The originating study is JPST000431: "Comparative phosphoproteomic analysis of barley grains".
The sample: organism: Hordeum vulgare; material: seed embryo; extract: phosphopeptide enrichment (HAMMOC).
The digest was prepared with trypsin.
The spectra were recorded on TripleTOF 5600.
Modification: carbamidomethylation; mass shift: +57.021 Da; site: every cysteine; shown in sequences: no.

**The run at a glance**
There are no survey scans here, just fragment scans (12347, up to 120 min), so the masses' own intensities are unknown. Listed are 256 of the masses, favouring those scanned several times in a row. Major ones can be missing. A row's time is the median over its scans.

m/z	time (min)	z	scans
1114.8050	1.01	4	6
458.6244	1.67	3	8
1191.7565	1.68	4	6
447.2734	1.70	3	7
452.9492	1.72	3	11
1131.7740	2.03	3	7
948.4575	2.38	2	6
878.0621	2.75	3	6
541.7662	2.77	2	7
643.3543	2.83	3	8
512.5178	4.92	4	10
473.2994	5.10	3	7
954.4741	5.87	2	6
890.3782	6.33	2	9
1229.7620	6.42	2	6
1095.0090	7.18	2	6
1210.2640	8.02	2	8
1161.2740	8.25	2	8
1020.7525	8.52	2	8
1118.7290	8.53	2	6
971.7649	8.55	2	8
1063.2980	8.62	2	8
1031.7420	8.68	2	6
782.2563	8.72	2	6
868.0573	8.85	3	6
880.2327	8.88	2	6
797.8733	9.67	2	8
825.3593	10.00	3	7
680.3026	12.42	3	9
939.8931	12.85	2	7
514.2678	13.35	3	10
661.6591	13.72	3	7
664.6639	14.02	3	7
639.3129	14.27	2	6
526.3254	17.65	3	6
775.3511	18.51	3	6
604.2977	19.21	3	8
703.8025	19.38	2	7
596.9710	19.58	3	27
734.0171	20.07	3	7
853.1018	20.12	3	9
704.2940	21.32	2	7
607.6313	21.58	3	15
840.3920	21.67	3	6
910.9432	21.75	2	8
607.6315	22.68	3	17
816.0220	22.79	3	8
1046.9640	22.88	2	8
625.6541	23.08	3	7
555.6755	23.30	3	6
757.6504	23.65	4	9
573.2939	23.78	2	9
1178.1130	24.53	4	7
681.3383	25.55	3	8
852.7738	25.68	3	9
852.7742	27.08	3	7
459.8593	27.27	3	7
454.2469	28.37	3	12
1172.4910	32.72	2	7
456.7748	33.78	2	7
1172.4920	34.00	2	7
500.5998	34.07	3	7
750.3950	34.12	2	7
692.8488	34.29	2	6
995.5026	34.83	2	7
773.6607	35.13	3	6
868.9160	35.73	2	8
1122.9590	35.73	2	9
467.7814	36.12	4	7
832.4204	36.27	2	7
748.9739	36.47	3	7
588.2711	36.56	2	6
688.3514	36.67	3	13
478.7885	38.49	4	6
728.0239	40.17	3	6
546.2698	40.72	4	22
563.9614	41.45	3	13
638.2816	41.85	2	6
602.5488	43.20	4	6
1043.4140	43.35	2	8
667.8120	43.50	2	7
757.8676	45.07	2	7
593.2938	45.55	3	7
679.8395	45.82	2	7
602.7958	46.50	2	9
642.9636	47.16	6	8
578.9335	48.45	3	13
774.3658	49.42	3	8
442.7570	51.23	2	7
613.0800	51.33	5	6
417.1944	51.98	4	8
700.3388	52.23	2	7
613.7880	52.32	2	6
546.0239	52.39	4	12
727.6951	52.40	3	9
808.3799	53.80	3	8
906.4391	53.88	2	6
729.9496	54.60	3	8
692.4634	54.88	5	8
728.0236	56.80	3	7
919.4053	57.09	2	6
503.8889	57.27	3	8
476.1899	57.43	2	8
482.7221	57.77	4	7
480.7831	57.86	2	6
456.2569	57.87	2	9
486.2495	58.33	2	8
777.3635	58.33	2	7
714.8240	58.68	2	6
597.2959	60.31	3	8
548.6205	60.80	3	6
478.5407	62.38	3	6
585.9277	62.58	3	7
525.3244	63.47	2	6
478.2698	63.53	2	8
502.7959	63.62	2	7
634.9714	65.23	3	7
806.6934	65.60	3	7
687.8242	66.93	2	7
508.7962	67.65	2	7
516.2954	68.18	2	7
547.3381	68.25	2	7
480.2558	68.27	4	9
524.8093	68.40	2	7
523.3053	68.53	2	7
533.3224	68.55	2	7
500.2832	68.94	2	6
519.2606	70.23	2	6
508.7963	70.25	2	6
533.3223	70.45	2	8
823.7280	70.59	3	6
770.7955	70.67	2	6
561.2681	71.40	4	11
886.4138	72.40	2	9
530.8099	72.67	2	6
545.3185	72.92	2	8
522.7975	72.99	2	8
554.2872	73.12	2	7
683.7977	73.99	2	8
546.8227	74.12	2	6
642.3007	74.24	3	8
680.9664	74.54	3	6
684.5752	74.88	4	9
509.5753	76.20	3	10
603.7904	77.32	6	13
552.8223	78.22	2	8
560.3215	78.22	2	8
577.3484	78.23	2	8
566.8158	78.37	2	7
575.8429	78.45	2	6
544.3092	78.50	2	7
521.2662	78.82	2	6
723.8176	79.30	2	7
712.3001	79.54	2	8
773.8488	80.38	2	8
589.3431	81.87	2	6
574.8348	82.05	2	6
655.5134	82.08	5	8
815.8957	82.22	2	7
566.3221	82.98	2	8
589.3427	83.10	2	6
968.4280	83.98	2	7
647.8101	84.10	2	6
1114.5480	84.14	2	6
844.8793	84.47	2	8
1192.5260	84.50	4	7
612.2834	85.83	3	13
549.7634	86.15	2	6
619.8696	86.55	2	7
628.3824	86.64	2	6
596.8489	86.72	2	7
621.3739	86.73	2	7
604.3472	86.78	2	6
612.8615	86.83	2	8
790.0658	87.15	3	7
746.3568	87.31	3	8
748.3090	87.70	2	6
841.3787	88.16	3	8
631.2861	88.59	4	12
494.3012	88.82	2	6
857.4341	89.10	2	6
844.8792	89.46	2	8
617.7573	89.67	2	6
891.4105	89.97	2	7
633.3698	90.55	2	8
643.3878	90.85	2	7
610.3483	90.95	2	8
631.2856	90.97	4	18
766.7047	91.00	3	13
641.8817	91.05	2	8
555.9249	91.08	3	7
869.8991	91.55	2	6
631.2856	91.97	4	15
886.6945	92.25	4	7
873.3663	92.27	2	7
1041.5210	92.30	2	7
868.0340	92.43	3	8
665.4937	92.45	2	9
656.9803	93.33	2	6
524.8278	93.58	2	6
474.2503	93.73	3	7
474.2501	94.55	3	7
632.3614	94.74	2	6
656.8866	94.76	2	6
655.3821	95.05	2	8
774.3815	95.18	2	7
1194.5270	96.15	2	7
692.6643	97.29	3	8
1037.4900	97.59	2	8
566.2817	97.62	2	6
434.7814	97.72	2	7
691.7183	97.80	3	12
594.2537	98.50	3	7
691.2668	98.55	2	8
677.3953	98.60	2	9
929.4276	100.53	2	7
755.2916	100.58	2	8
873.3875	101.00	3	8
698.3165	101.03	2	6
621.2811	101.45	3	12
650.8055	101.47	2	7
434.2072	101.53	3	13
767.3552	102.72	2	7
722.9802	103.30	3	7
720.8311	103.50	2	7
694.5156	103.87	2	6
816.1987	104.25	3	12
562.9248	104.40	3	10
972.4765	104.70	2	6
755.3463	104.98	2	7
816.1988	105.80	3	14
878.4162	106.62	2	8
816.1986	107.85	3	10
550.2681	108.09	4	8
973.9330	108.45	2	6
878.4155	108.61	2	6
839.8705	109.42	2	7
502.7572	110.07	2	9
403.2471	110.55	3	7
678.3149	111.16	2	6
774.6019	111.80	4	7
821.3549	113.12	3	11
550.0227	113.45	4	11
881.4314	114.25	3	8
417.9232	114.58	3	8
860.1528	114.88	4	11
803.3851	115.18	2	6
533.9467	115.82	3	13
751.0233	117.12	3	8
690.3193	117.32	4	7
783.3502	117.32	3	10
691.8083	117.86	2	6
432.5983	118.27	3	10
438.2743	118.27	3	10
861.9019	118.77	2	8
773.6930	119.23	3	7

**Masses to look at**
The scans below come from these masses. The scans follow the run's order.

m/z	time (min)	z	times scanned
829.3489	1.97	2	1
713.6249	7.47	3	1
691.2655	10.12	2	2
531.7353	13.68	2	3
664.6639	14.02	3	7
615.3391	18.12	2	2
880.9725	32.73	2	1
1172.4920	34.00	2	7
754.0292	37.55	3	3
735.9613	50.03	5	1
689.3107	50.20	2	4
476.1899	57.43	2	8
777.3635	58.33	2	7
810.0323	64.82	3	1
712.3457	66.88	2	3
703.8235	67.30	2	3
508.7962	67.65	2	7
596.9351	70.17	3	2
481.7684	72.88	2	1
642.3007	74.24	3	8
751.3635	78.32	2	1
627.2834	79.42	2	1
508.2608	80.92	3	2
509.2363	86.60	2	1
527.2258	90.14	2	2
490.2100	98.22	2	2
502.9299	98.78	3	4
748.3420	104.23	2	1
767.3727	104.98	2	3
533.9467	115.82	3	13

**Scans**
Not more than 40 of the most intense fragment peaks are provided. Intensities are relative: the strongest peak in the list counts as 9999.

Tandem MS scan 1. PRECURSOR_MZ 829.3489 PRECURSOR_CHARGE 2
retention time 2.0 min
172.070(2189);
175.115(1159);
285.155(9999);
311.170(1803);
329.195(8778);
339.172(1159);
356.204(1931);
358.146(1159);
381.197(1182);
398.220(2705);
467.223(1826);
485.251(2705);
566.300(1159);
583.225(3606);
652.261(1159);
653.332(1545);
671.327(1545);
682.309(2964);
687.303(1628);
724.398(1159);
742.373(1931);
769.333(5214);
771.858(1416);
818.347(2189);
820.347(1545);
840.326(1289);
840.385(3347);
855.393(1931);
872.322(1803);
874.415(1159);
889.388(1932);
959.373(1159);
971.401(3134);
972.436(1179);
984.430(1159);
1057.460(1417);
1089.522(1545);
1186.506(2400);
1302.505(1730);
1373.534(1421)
Annotation: 172.070 = b(2), 285.155 = b(3), 329.195 = y(3), 339.172 = b(4)-NH3, 398.220 = y(4)-H3PO4, 485.251 = y(5)-H3PO4, 583.225 = y(5), 687.303 = b(7), 742.373 = y(8)-H3PO4, 769.333 = y(7), 818.347 = b(8), 820.347 = precursor-H2O^2, 889.388 = b(9), 959.373 = b(10)-NH3, 971.401 = y(9), 1057.460 = b(11)-H2O, 1302.505 = y(12), 1373.534 = y(13)
Ranked matches:
* GNIADSEMASVSS[Phospho]PGR: 95%

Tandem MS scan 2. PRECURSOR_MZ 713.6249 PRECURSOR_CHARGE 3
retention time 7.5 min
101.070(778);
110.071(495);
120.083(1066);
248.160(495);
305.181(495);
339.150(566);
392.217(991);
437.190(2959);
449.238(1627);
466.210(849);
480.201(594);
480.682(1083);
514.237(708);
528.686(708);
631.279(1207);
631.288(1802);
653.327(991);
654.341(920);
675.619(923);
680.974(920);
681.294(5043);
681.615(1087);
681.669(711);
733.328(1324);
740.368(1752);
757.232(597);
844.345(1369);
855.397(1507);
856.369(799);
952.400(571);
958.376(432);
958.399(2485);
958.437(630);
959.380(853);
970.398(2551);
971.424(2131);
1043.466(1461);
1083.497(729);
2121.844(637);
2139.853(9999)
Annotation: 101.070 = Q immonium, 110.071 = H immonium, 120.083 = F immonium, 248.160 = y(2), 305.181 = y(3), 392.217 = y(4), 437.190 = int(HGQN), 449.238 = y(5), 528.686 = b(9)^2, 653.327 = y(7), 680.974 = precursor-H3PO4^3, 740.368 = y(8), 757.232 = b(6), 844.345 = b(8)-H3PO4, 855.397 = y(9), 952.400 = y(10)-H2O, 958.399 = b(9)-H3PO4, 970.398 = y(10), 1083.497 = y(11)
Ranked matches:
* [Gln->pyro-Glu]-QFS[Phospho]HGHGQNIDDSGFGSGTK: 99%

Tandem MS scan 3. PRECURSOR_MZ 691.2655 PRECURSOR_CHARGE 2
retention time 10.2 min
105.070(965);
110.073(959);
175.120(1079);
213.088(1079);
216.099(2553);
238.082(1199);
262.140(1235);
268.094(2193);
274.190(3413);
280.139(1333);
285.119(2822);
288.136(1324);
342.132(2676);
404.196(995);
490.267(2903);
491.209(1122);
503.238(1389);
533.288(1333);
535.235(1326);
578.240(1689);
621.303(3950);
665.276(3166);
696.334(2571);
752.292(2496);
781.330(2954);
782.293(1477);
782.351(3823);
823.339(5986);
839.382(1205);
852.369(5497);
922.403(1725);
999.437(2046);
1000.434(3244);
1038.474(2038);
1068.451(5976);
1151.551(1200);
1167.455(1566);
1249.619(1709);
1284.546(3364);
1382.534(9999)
Annotation: 175.120 = y(1), 216.099 = b(2), 274.190 = y(2), 285.119 = b(3)-H3PO4, 490.267 = y(4), 491.209 = y(8)-H2O^2, 621.303 = y(5), 781.330 = y(6), 852.369 = y(7), 999.437 = y(8), 1068.451 = y(9)-H3PO4
Ranked matches:
* SQS[Phospho]FACMSEVR: 99%

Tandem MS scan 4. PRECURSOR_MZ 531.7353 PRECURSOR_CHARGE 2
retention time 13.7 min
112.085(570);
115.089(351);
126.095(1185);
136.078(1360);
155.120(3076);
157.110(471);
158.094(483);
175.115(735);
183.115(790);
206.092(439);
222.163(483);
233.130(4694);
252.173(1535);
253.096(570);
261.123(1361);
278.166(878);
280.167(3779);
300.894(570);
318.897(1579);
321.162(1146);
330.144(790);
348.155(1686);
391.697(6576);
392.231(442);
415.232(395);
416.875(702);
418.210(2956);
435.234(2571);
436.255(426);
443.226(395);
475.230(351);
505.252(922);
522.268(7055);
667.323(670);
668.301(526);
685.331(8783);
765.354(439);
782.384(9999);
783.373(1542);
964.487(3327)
Annotation: 136.078 = Y immonium, 157.110 = y(1)-H2O, 158.094 = y(1)-NH3, 183.115 = b(2)-H3PO4, 233.130 = int(PY-CO), 253.096 = a(2), 261.123 = int(PY), 280.167 = b(3)-H3PO4, 330.144 = int(PYS-H2O), 348.155 = int(PYS), 391.697 = y(6)^2, 418.210 = y(3)-NH3, 435.234 = y(3), 443.226 = b(4)-H3PO4, 522.268 = y(4), 667.323 = y(5)-H2O, 668.301 = y(5)-NH3, 685.331 = y(5), 765.354 = y(6)-NH3, 782.384 = y(6)
Ranked matches:
* S[Phospho]LPYSPYR: 99%

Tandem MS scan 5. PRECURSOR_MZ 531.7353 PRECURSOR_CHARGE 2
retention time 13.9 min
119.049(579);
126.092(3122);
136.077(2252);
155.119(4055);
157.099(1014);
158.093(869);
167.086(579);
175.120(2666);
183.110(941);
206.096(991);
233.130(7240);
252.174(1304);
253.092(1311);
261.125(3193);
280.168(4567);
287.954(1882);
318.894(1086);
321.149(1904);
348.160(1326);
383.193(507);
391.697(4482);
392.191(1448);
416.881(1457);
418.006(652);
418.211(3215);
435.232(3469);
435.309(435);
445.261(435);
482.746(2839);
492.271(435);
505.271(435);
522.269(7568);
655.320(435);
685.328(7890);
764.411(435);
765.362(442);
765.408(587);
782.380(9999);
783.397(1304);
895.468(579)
Same precursor as scan 4 and at about the same time. Shared peaks include scan 4's y(3), y(4), y(5), y(6) and y(6)^2.
Annotation: 136.077 = Y immonium, 158.093 = y(1)-NH3, 175.120 = y(1), 183.110 = b(2)-H3PO4, 233.130 = int(PY-CO), 253.092 = a(2), 261.125 = int(PY), 280.168 = b(3)-H3PO4, 391.697 = y(6)^2, 418.211 = y(3)-NH3, 435.232 = y(3), 482.746 = precursor-H3PO4^2, 522.269 = y(4), 685.328 = y(5), 765.362 = y(6)-NH3, 782.380 = y(6), 895.468 = y(7)
Ranked matches:
* S[Phospho]LPYSPYR: 99%

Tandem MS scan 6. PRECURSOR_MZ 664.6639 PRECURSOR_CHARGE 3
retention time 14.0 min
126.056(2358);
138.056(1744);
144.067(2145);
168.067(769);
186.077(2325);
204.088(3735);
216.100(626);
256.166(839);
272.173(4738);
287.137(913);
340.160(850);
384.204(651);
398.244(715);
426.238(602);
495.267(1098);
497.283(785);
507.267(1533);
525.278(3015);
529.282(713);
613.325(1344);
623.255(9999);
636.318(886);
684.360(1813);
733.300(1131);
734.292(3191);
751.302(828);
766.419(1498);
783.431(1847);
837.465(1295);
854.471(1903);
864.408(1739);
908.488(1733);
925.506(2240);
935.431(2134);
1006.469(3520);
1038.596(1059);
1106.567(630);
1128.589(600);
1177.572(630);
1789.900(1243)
Annotation: 272.173 = y(2), 507.267 = y(8)-NH3^2
Ranked matches:
* M[Oxidation]LPALPS[Phospho]RVKEELCPR: 45%
* something else: 55%

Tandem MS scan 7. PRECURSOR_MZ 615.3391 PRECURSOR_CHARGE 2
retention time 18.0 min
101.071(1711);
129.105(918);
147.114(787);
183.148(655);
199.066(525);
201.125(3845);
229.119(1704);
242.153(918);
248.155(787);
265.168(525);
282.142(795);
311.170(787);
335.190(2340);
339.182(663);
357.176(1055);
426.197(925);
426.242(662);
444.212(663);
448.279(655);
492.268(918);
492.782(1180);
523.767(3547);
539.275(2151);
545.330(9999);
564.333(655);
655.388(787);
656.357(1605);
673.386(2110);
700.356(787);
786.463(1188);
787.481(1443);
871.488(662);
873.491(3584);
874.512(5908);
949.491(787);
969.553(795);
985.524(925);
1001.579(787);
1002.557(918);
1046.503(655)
Annotation: 101.071 = Q immonium, 147.114 = y(1), 201.125 = a(2), 229.119 = b(2), 335.190 = y(3), 357.176 = b(3), 426.197 = b(4)-H2O, 444.212 = b(4), 448.279 = y(4), 539.275 = b(5)-H2O, 545.330 = y(5), 655.388 = y(6)-H2O, 656.357 = y(6)-NH3, 673.386 = y(6), 786.463 = y(7), 873.491 = y(8), 1001.579 = y(9)
Ranked matches:
* DLQSLQPLSTK: 99%

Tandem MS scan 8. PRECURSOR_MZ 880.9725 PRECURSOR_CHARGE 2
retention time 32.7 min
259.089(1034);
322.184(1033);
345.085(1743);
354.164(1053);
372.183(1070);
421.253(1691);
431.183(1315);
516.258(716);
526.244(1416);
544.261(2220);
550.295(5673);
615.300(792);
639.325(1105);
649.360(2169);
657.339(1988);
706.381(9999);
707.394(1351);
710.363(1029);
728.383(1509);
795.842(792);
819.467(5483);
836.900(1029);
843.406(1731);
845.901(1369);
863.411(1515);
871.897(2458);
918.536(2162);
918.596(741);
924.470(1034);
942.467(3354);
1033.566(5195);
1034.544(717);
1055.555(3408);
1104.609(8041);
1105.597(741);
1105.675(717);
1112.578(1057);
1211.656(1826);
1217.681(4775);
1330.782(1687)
Annotation: 259.089 = int(EE), 322.184 = y(2), 421.253 = y(3), 431.183 = b(4), 526.244 = b(5)-H2O, 544.261 = b(5), 550.295 = y(4), 639.325 = b(6)-H2O, 649.360 = y(5), 657.339 = b(6), 706.381 = y(6), 710.363 = b(7)-H2O, 728.383 = b(7), 819.467 = y(7), 843.406 = b(8), 918.536 = y(8), 924.470 = b(9)-H2O, 942.467 = b(9), 1033.566 = y(9), 1055.555 = b(10), 1104.609 = y(10), 1112.578 = b(11), 1211.656 = b(12), 1217.681 = y(11), 1330.782 = y(12)
Ranked matches:
* ATEELIADVLGVEVFR: 99%

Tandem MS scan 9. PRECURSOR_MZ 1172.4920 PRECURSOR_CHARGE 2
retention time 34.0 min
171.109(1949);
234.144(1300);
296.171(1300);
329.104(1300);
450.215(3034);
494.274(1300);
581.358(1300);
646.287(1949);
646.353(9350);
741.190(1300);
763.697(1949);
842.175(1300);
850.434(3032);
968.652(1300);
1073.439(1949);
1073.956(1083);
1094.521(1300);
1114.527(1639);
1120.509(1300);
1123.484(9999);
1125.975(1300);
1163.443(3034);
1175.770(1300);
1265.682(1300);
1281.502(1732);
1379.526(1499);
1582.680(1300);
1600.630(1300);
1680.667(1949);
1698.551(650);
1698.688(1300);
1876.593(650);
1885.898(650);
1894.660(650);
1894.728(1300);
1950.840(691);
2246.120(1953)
Annotation: 171.109 = a(2), 234.144 = y(2), 450.215 = y(4), 646.353 = y(6), 850.434 = y(8), 1073.439 = y(19)^2, 1094.521 = y(10), 1123.484 = precursor-H3PO4^2, 1379.526 = b(12), 1894.728 = b(17), 1950.840 = y(18)-H3PO4
Ranked matches:
* TPPVESVES[Phospho]EDEDGFPVSESK: 55%
* TPPVES[Phospho]VESEDEDGFPVSESK: 30%
* T[Phospho]PPVESVESEDEDGFPVSESK: 5%
Same sequence; the site is what is uncertain.

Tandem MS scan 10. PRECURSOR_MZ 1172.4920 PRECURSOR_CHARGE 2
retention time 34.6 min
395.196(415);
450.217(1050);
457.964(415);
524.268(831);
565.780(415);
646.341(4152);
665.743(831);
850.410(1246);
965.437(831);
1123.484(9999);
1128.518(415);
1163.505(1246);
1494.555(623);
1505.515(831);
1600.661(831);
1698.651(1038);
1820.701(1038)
Annotation: 450.217 = y(4), 524.268 = b(5), 646.341 = y(6), 1123.484 = precursor-H3PO4^2, 1163.505 = precursor-H2O^2, 1494.555 = b(13), 1600.661 = b(15)-H3PO4, 1698.651 = b(15), 1820.701 = y(16)
Ranked matches:
* TPPVESVES[Phospho]EDEDGFPVSESK: 30%
* TPPVES[Phospho]VESEDEDGFPVSESK: 20%
* T[Phospho]PPVESVESEDEDGFPVSESK: 10%
* something else: 40%
Same sequence; the site is what is uncertain.

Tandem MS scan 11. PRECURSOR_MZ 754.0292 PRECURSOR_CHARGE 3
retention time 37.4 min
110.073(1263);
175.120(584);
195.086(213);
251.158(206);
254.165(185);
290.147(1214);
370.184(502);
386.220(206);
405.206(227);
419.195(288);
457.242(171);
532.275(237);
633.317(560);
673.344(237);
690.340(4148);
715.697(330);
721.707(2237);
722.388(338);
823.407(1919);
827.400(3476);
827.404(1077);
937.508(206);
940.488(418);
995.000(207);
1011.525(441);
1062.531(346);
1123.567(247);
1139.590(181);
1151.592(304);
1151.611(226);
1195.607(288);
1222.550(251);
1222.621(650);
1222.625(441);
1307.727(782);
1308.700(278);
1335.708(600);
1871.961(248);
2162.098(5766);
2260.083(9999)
Annotation: 110.073 = H immonium, 175.120 = y(1), 254.165 = int(RP), 290.147 = y(2), 370.184 = b(4)-H3PO4, 405.206 = y(7)-H2O^2, 419.195 = y(3), 532.275 = y(4), 633.317 = y(5), 690.340 = y(6), 823.407 = b(8)-H3PO4, 827.400 = y(7), 940.488 = y(8), 1011.525 = y(9), 1139.590 = y(11), 1151.592 = b(12)-H3PO4, 1222.621 = b(13)-H3PO4, 1335.708 = b(14)-H3PO4, 2260.083 = precursor
Ranked matches:
* S[Phospho]GSRPQLDLSGAAIHGTLEDR: 60%
* SGS[Phospho]RPQLDLSGAAIHGTLEDR: 40%
Same sequence; the site is what is uncertain.

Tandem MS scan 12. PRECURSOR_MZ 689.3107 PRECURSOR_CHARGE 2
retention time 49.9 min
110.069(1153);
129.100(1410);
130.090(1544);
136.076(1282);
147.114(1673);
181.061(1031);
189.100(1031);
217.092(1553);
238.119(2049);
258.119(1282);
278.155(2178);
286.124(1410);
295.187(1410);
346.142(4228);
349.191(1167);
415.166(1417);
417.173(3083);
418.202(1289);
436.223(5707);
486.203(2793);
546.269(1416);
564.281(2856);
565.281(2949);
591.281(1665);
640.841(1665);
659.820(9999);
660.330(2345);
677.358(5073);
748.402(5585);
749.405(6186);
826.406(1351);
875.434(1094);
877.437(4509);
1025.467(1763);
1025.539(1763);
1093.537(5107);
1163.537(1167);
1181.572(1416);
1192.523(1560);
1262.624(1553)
Annotation: 129.100 = y(1)-H2O, 147.114 = y(1), 278.155 = y(2), 349.191 = y(3), 436.223 = y(4), 546.269 = y(5)-H2O, 564.281 = y(5), 660.330 = y(6)-NH3, 677.358 = y(6), 748.402 = y(7), 877.437 = y(8), 1093.537 = y(10)-H3PO4
Ranked matches:
* VSS[Phospho]FEALQSAMK: 65%
* VS[Phospho]SFEALQSAMK: 30%
Same sequence; the site is what is uncertain.

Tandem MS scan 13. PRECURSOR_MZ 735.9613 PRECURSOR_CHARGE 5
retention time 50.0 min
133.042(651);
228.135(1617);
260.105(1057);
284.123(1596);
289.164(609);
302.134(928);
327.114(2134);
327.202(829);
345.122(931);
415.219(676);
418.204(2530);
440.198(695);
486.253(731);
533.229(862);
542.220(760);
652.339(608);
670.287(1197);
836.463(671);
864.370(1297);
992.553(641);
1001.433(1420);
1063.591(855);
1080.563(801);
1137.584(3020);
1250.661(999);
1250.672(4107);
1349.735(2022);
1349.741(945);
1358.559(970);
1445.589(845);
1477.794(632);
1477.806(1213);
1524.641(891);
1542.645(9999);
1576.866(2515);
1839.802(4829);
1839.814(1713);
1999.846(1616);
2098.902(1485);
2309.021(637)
Annotation: no ion series assigned
Ranked matches: unidentified
Some peaks fit a peptide that may have been co-isolated: ATEIAIVTHGSGIVQVVCPSIPSGAGGDHGHHDEGGR, charge 5, m/z 735.76; its peaks: 289.164 = y(3), 302.134 = b(3), 415.219 = b(4), 418.204 = y(4), 486.253 = b(5), 533.229 = y(5), 670.287 = y(6), 864.370 = y(8), 1001.433 = y(9), 1080.563 = b(11), 1137.584 = b(12), 1250.672 = b(13), 1349.741 = b(14), 1358.559 = y(14), 1445.589 = y(15), 1477.806 = b(15), 1542.645 = y(16), 1576.866 = b(16), 1839.814 = y(19), 1999.846 = y(20), 2098.902 = y(21)

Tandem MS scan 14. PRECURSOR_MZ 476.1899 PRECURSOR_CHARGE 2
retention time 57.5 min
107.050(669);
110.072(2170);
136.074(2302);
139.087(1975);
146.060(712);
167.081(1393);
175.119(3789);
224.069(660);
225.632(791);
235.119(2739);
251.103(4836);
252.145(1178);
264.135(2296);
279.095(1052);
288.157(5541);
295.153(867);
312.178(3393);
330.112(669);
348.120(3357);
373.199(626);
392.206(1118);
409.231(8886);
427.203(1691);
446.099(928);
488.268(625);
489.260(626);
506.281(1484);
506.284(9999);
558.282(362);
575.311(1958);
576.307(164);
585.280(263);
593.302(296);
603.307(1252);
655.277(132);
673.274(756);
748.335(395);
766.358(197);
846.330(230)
Annotation: 110.072 = H immonium, 136.074 = Y immonium, 175.119 = y(1), 235.119 = int(PH), 251.103 = a(2), 279.095 = b(2), 288.157 = y(5)-H3PO4^2, 295.153 = y(2)-NH3, 312.178 = y(2), 348.120 = b(3)-H3PO4, 392.206 = y(3)-NH3, 409.231 = y(3), 427.203 = precursor-H3PO4^2, 446.099 = b(3), 489.260 = y(4)-NH3, 506.284 = y(4), 575.311 = y(5)-H3PO4, 655.277 = y(5)-H2O
Ranked matches:
* DYS[Phospho]PPHR: 99%

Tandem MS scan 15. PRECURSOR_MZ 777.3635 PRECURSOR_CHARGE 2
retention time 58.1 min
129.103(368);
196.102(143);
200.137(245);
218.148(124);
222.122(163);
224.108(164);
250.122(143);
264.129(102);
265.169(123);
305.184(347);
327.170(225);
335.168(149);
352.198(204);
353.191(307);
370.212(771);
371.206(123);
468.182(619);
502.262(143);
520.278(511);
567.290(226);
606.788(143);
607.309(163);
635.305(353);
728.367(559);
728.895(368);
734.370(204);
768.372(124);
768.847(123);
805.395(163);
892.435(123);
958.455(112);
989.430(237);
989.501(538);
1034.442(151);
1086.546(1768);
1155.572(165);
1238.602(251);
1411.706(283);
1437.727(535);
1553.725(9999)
Annotation: 129.103 = y(1)-H2O, 200.137 = b(2), 218.148 = y(2), 305.184 = y(3), 370.212 = b(4)-H3PO4, 468.182 = b(4), 502.262 = y(6)-H2O, 520.278 = y(6), 635.305 = y(7), 728.367 = precursor-H3PO4^2, 734.370 = y(8), 768.372 = precursor-H2O^2, 768.847 = precursor-NH3^2, 805.395 = y(9), 892.435 = y(10), 989.501 = y(11), 1034.442 = b(10), 1086.546 = y(12), 1155.572 = y(13)-H3PO4, 1238.602 = b(14)-H3PO4, 1553.725 = precursor
Ranked matches:
* AKTS[Phospho]PPSAVDGSASAK: 90%
* AKT[Phospho]SPPSAVDGSASAK: 5%
Same sequence; the site is what is uncertain.

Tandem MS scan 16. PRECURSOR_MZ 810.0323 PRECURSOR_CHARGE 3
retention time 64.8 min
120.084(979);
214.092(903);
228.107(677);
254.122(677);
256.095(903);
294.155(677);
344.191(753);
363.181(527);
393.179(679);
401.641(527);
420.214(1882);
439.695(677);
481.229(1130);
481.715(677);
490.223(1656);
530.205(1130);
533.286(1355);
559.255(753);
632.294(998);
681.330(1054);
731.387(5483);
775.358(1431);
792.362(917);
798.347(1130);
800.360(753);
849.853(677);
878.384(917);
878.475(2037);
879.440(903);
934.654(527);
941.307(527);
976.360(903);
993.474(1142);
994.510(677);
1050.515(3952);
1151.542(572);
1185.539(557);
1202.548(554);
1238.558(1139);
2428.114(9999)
Annotation: 120.084 = F immonium, 294.155 = int(GHV), 363.181 = y(3), 420.214 = y(4), 439.695 = b(9)-H3PO4^2, 490.223 = b(10)-H3PO4^2, 530.205 = b(10)-H2O^2, 533.286 = y(5), 731.387 = y(7), 800.360 = b(16)-H3PO4^2, 878.384 = b(9)-H3PO4, 878.475 = y(8), 976.360 = b(9), 993.474 = y(9), 1050.515 = y(10), 1151.542 = y(11), 1238.558 = y(12)
Ranked matches:
* SGSS[Phospho]HGHVFTLSTGDFPTLGSEK: 30%
* S[Phospho]GSSHGHVFTLSTGDFPTLGSEK: 30%
* SGS[Phospho]SHGHVFTLSTGDFPTLGSEK: 30%
Same sequence; the site is what is uncertain.

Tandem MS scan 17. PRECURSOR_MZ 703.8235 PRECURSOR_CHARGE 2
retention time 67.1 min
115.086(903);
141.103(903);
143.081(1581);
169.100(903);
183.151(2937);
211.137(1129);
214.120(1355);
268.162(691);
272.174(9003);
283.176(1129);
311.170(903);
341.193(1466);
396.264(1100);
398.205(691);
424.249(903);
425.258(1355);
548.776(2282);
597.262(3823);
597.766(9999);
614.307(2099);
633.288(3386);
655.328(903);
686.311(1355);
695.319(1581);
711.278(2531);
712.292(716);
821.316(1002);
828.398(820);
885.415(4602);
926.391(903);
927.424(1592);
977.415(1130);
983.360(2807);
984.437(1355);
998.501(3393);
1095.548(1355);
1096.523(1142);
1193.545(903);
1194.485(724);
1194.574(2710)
Annotation: 115.086 = a(2), 143.081 = b(2), 214.120 = b(3), 268.162 = int(PLG), 272.174 = y(2), 283.176 = a(4), 311.170 = b(4), 341.193 = y(3)-H3PO4, 424.249 = b(5), 597.262 = y(11)^2, 695.319 = precursor-NH3^2, 711.278 = y(6), 821.316 = y(7)-H2O, 828.398 = y(8)-H3PO4, 885.415 = y(9)-H3PO4, 926.391 = y(8), 998.501 = y(10)-H3PO4, 1095.548 = y(11)-H3PO4, 1193.545 = y(11)
Ranked matches:
* AAAPLGSQGTNS[Phospho]PR: 98%

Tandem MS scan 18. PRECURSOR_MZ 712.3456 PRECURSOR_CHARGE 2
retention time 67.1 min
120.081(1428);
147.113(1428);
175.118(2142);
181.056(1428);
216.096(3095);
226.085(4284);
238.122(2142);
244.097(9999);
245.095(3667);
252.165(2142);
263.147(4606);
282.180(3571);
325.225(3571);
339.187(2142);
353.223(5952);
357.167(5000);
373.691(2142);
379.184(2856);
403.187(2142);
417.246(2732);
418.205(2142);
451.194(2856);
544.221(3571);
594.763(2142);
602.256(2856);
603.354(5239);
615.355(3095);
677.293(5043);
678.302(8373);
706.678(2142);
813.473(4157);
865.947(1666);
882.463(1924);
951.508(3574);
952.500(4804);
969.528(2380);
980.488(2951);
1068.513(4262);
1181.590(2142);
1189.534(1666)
Annotation: 175.118 = y(1), 216.096 = a(2), 226.085 = b(2)-H2O, 244.097 = b(2), 417.246 = y(3), 603.354 = y(5), 813.473 = y(7), 969.528 = y(9)-H3PO4, 980.488 = y(8)
Ranked matches:
* NEISS[Phospho]PISVLER: 95%
* NEIS[Phospho]SPISVLER: 5%
Same sequence; the site is what is uncertain.

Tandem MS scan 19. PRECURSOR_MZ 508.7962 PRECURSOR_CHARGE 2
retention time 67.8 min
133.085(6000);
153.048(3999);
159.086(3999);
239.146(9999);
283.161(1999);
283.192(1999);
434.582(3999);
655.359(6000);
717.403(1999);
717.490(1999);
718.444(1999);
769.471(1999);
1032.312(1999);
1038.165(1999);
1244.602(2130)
Annotation: 655.359 = b(7), 718.444 = y(6)
Ranked matches:
* [Acetyl]-AGAGSRIKSK: 60%
* something else: 40%

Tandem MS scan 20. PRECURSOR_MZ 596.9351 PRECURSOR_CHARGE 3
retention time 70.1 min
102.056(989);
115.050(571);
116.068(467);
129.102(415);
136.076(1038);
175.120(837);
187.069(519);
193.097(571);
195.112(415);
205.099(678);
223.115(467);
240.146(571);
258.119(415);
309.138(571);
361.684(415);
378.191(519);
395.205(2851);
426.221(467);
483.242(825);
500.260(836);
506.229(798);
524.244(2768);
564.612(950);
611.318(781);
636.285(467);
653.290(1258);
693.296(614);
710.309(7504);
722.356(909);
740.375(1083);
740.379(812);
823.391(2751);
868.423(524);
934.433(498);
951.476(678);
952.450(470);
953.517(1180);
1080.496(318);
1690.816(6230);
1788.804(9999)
Annotation: 102.056 = E immonium, 115.050 = b(2), 136.076 = Y immonium, 175.120 = y(1), 187.069 = int(GE), 395.205 = y(3), 506.229 = y(4)-H2O, 524.244 = y(4), 611.318 = b(6)-H3PO4, 653.290 = y(5), 710.309 = y(6), 740.375 = b(7)-H3PO4, 823.391 = y(7), 868.423 = b(8)-H3PO4, 934.433 = y(8)-NH3, 1080.496 = y(9)
Ranked matches:
* GGET[Phospho]RKEQLGEEGYR: 99%

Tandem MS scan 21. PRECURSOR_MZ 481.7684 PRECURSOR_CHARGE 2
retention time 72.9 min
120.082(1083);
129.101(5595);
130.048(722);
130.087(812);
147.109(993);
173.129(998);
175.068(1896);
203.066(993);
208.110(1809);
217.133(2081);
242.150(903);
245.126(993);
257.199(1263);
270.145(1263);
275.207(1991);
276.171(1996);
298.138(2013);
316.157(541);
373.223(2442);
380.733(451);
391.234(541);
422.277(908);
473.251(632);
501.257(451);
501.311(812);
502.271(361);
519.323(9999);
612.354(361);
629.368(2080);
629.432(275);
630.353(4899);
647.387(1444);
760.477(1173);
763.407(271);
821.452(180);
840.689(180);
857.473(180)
Annotation: 120.082 = F immonium, 129.101 = y(1)-H2O, 130.087 = y(1)-NH3, 175.068 = a(2), 203.066 = b(2), 217.133 = int(PF-CO), 242.150 = int(LQ), 245.126 = int(PF), 275.207 = y(2), 276.171 = int(FK), 298.138 = b(3)-H2O, 373.223 = int(PFK), 380.733 = y(6)^2, 422.277 = y(3), 473.251 = precursor-NH3^2, 519.323 = y(4), 630.353 = y(5)-NH3, 647.387 = y(5), 760.477 = y(6)
Ranked matches:
* DSLQPFKK: 99%

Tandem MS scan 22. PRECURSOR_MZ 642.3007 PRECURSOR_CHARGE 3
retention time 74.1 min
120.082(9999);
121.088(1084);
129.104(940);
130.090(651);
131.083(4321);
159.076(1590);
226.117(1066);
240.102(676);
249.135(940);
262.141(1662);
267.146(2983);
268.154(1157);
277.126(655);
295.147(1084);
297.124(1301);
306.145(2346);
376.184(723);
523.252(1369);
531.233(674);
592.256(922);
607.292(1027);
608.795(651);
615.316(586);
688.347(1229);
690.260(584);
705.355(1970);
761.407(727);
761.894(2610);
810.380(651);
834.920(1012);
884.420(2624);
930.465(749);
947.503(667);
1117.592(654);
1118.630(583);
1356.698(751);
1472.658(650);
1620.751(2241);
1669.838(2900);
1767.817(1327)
Annotation: 120.082 = F immonium, 129.104 = y(1)-H2O, 131.083 = a(2), 159.076 = b(2), 262.141 = y(2), 295.147 = int(FF), 306.145 = b(3), 376.184 = y(3), 523.252 = y(4), 690.260 = y(5), 705.355 = y(6)-H3PO4, 810.380 = y(13)^2, 834.920 = y(14)-H3PO4^2, 947.503 = y(8)-H3PO4, 1117.592 = y(10)-H3PO4
Ranked matches:
* SAFFEQGLNKLS[Phospho]FNDK: 99%

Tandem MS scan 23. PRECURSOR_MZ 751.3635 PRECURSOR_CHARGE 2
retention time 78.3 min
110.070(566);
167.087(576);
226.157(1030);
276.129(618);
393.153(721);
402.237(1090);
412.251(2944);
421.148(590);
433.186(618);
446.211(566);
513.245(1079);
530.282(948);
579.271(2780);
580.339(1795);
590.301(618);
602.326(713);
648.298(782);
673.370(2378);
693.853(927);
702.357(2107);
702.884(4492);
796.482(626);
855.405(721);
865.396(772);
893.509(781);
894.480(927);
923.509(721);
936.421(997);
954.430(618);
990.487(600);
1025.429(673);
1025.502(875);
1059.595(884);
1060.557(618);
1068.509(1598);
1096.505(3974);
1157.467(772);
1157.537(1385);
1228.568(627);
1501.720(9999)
Annotation: 110.070 = H immonium, 226.157 = b(2), 393.153 = b(3), 602.326 = y(6), 673.370 = y(7), 923.509 = y(9), 1501.720 = precursor
Ranked matches:
* KPS[Phospho]GEHIAAEAGVR: 90%

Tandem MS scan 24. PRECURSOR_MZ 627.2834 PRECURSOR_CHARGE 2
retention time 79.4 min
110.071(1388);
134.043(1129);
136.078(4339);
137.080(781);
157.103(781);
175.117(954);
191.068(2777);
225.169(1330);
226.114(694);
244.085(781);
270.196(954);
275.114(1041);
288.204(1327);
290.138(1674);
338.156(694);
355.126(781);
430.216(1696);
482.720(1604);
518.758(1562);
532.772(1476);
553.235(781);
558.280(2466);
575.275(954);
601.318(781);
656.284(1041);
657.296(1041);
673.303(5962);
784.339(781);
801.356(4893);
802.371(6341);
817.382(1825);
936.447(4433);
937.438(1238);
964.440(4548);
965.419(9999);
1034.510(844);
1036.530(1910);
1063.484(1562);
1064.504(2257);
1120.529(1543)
Annotation: 134.043 = y(1), 136.078 = Y immonium, 137.080 = Y immonium 13C, 191.068 = y(2), 270.196 = b(2), 290.138 = y(3), 430.216 = b(3), 482.720 = b(7)^2, 558.280 = b(4), 656.284 = b(5)-NH3, 673.303 = b(5), 784.339 = b(6)-NH3, 801.356 = b(6), 964.440 = b(7), 1063.484 = b(8), 1120.529 = b(9)
Ranked matches:
* RICQDQYVGD: 99%

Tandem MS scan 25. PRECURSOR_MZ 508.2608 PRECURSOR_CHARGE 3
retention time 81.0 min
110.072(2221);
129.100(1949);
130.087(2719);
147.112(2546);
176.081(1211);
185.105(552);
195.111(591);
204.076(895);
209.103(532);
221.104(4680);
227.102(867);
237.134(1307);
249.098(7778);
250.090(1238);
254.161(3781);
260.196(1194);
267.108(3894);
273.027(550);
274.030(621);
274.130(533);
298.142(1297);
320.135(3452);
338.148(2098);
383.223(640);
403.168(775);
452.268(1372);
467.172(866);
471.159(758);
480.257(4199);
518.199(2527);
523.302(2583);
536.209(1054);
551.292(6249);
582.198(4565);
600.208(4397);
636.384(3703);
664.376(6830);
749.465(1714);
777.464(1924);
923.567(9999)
Annotation: 110.072 = H immonium, 130.087 = y(1)-NH3, 147.112 = y(1), 209.103 = int(HA), 227.102 = int(PE), 249.098 = b(2)-H2O, 254.161 = int(PR), 260.196 = y(2), 267.108 = b(2), 298.142 = int(PEA), 320.135 = b(3)-H2O, 338.148 = b(3), 467.172 = b(4)-H2O, 480.257 = int(PRPE), 536.209 = b(5)-CH4SO, 551.292 = int(PRPEA), 582.198 = b(5)-H2O, 600.208 = b(5), 664.376 = int(PRPEAI), 923.567 = y(8)
Ranked matches:
* EHAM[Oxidation]DPRPEAIIK: 90%

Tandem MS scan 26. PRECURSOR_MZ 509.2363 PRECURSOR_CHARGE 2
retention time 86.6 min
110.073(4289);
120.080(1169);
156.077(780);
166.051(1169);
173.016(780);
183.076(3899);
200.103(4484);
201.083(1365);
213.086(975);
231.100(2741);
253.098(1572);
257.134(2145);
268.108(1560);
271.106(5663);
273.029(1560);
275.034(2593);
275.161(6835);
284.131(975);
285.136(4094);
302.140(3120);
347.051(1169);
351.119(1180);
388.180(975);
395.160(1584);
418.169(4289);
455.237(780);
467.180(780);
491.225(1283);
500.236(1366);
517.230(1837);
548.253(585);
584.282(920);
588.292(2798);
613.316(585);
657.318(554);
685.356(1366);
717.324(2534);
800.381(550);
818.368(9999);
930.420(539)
Annotation: no ion series assigned
Ranked matches: no confident match

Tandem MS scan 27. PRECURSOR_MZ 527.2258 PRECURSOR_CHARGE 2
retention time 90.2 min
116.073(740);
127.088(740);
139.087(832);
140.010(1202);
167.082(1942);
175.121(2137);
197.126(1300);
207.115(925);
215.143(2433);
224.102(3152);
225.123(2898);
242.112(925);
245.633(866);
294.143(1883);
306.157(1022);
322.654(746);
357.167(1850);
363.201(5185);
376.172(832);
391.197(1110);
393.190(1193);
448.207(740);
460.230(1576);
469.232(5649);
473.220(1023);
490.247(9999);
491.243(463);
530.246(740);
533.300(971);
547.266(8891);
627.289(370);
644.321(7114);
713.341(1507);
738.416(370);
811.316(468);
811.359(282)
Annotation: 175.121 = y(1), 215.143 = a(2), 224.102 = int(GPS-H2O), 225.123 = b(2)-H2O, 242.112 = int(GPS), 306.157 = y(2), 357.167 = y(7)-H3PO4^2, 376.172 = y(3)-NH3, 393.190 = y(3), 473.220 = y(4)-NH3, 490.247 = y(4), 530.246 = y(5)-NH3, 547.266 = y(5), 627.289 = y(6)-NH3, 644.321 = y(6), 713.341 = y(7)-H3PO4, 811.316 = y(7)
Ranked matches:
* ELS[Phospho]PGPSMR: 99%

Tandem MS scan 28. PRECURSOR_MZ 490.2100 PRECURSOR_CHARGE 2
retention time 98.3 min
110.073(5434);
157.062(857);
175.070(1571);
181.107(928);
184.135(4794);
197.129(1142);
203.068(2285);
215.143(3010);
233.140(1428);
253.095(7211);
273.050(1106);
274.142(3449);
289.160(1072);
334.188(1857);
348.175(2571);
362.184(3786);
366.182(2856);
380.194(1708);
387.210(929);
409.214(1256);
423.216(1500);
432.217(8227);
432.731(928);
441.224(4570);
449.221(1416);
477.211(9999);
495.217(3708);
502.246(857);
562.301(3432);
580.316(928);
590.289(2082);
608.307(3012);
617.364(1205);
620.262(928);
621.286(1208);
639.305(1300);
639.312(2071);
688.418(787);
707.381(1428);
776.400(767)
Annotation: 110.073 = H immonium, 175.070 = y(2)-H3PO4, 215.143 = a(2), 253.095 = int(HD), 273.050 = y(2), 274.142 = y(3)-H3PO4, 362.184 = b(3)-H2O, 366.182 = int(LHD), 380.194 = b(3), 441.224 = precursor-H3PO4^2, 477.211 = b(4)-H2O, 495.217 = b(4), 580.316 = a(5), 608.307 = b(5), 639.312 = y(6)-H3PO4, 707.381 = b(6), 776.400 = b(7)-H2O
Ranked matches:
* ELHDIVSS[Phospho]: 55%
* ELHDIVS[Phospho]S: 40%
Same sequence; the site is what is uncertain.

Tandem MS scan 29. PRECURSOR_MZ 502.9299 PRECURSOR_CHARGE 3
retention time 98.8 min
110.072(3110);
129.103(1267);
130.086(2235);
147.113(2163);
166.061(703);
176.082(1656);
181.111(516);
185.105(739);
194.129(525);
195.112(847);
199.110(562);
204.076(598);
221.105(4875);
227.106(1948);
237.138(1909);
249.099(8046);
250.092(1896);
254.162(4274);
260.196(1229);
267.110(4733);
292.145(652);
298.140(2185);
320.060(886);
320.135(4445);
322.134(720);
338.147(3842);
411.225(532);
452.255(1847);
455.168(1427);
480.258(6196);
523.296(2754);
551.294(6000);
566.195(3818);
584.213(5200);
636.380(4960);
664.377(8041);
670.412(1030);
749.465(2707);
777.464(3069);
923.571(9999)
Relative to scan 25, this peptide measures about 15.99 Da lighter. Recurring here: that scan's b(2), b(3), y(1), y(2) and y(8). Moved by the same mass: that scan's b(5) to 584.213.
Annotation: 110.072 = H immonium, 129.103 = y(1)-H2O, 130.086 = y(1)-NH3, 147.113 = y(1), 249.099 = b(2)-H2O, 254.162 = int(PR), 260.196 = y(2), 267.110 = b(2), 298.140 = int(PEA), 320.135 = b(3)-H2O, 338.147 = b(3), 411.225 = int(PEAI), 455.168 = int(HAMD), 480.258 = int(PRPE), 551.294 = int(PRPEA), 566.195 = b(5)-H2O, 584.213 = b(5), 664.377 = int(PRPEAI), 670.412 = y(6), 923.571 = y(8)
Ranked matches:
* EHAMDPRPEAIIK: 99%

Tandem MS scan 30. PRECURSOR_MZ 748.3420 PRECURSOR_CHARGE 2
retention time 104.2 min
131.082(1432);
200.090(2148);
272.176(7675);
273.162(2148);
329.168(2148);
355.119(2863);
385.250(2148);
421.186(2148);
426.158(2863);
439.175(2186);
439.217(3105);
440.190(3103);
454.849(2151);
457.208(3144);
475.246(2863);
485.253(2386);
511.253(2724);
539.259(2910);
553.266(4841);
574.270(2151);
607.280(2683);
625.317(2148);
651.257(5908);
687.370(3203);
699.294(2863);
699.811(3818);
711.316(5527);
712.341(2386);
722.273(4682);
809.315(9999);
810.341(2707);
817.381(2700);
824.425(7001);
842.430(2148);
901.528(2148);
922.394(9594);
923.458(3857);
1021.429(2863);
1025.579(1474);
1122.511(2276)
Annotation: 272.176 = y(2), 439.175 = y(3), 457.208 = b(6)-H2O, 553.266 = y(5)-H3PO4, 651.257 = y(5), 687.370 = b(8), 722.273 = y(6), 809.315 = y(7), 824.425 = y(8)-H3PO4, 922.394 = y(8), 1122.511 = y(10)
Ranked matches:
* AGSSATVLSAPDS[Phospho]PR: 99%

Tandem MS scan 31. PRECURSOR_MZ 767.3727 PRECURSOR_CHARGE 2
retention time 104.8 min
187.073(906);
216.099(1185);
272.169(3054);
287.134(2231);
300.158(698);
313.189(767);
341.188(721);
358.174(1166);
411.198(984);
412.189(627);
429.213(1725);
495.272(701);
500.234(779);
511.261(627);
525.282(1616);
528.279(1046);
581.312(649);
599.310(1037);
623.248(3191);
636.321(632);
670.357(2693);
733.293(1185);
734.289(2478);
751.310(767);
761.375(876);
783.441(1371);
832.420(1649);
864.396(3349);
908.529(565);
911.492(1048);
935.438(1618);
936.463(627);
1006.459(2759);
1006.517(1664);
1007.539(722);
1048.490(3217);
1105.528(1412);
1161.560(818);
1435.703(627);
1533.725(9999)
Annotation: 216.099 = b(2), 272.169 = y(2), 287.134 = b(3), 313.189 = int(AIQ), 341.188 = y(3)-H3PO4, 358.174 = b(4), 411.198 = b(5)-H2O, 412.189 = b(5)-NH3, 429.213 = b(5), 525.282 = y(5)-H3PO4, 528.279 = b(6), 581.312 = b(7)-H2O, 599.310 = b(7), 623.248 = y(5), 670.357 = b(8), 733.293 = y(6)-H2O, 734.289 = y(6)-NH3, 751.310 = y(6), 783.441 = b(9), 864.396 = y(7), 911.492 = b(10), 935.438 = y(8), 1006.459 = y(9), 1105.528 = y(10)
Ranked matches:
* SQAAAVAAIQPSS[Phospho]PR: 95%

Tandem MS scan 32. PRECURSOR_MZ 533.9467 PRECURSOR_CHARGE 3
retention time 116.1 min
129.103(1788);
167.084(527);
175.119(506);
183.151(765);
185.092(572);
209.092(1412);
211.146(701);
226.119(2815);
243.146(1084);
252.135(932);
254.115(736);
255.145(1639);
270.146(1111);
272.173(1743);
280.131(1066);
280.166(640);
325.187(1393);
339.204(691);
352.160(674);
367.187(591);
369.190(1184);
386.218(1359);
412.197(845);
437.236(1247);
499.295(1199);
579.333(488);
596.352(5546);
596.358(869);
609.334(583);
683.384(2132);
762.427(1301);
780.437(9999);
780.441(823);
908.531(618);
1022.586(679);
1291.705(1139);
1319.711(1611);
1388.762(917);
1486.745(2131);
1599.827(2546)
Annotation: 175.119 = y(1), 183.151 = a(2), 185.092 = int(PS), 211.146 = b(2), 243.146 = int(NK), 255.145 = y(2)-NH3, 272.173 = y(2), 280.166 = b(3)-H3PO4, 325.187 = int(PIN), 369.190 = y(3)-NH3, 386.218 = y(3), 499.295 = y(4), 596.352 = y(5), 683.384 = y(6), 762.427 = y(7)-H2O, 780.437 = y(7), 908.531 = y(8), 1022.586 = y(9), 1291.705 = y(12)-H3PO4, 1388.762 = y(13)-H3PO4, 1486.745 = y(13), 1599.827 = precursor
Ranked matches:
* IPS[Phospho]SINKPSPINPR: 65%
* IPSS[Phospho]INKPSPINPR: 35%
Same sequence; the site is what is uncertain.

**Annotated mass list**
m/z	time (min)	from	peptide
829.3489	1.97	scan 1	GNIADSEMASVSS[Phospho]PGR
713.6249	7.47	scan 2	[Gln->pyro-Glu]-QFS[Phospho]HGHGQNIDDSGFGSGTK
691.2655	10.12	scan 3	SQS[Phospho]FACMSEVR
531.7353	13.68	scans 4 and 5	S[Phospho]LPYSPYR
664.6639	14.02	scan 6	M[Oxidation]LPALPS[Phospho]RVKEELCPR (only a guess)
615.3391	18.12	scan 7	DLQSLQPLSTK
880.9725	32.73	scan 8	ATEELIADVLGVEVFR
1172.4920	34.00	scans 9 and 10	TPPVESVES[Phospho]EDEDGFPVSESK (site uncertain)
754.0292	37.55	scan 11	S[Phospho]GSRPQLDLSGAAIHGTLEDR (site uncertain)
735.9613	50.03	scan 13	no label
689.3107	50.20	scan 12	VSS[Phospho]FEALQSAMK (site uncertain)
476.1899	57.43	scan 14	DYS[Phospho]PPHR
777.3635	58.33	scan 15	AKTS[Phospho]PPSAVDGSASAK (site uncertain)
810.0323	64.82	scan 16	SGSS[Phospho]HGHVFTLSTGDFPTLGSEK (site uncertain)
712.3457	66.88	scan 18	NEISS[Phospho]PISVLER (site uncertain)
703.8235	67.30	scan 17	AAAPLGSQGTNS[Phospho]PR
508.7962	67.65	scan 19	[Acetyl]-AGAGSRIKSK (uncertain)
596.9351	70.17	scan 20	GGET[Phospho]RKEQLGEEGYR
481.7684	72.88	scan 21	DSLQPFKK
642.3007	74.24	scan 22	SAFFEQGLNKLS[Phospho]FNDK
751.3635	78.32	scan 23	KPS[Phospho]GEHIAAEAGVR
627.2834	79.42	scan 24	RICQDQYVGD
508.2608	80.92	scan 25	EHAM[Oxidation]DPRPEAIIK
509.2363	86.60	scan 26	no label
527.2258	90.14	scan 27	ELS[Phospho]PGPSMR
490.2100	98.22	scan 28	ELHDIVSS[Phospho] (site uncertain)
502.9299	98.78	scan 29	EHAMDPRPEAIIK
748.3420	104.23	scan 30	AGSSATVLSAPDS[Phospho]PR
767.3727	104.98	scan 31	SQAAAVAAIQPSS[Phospho]PR
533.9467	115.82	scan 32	IPS[Phospho]SINKPSPINPR (site uncertain)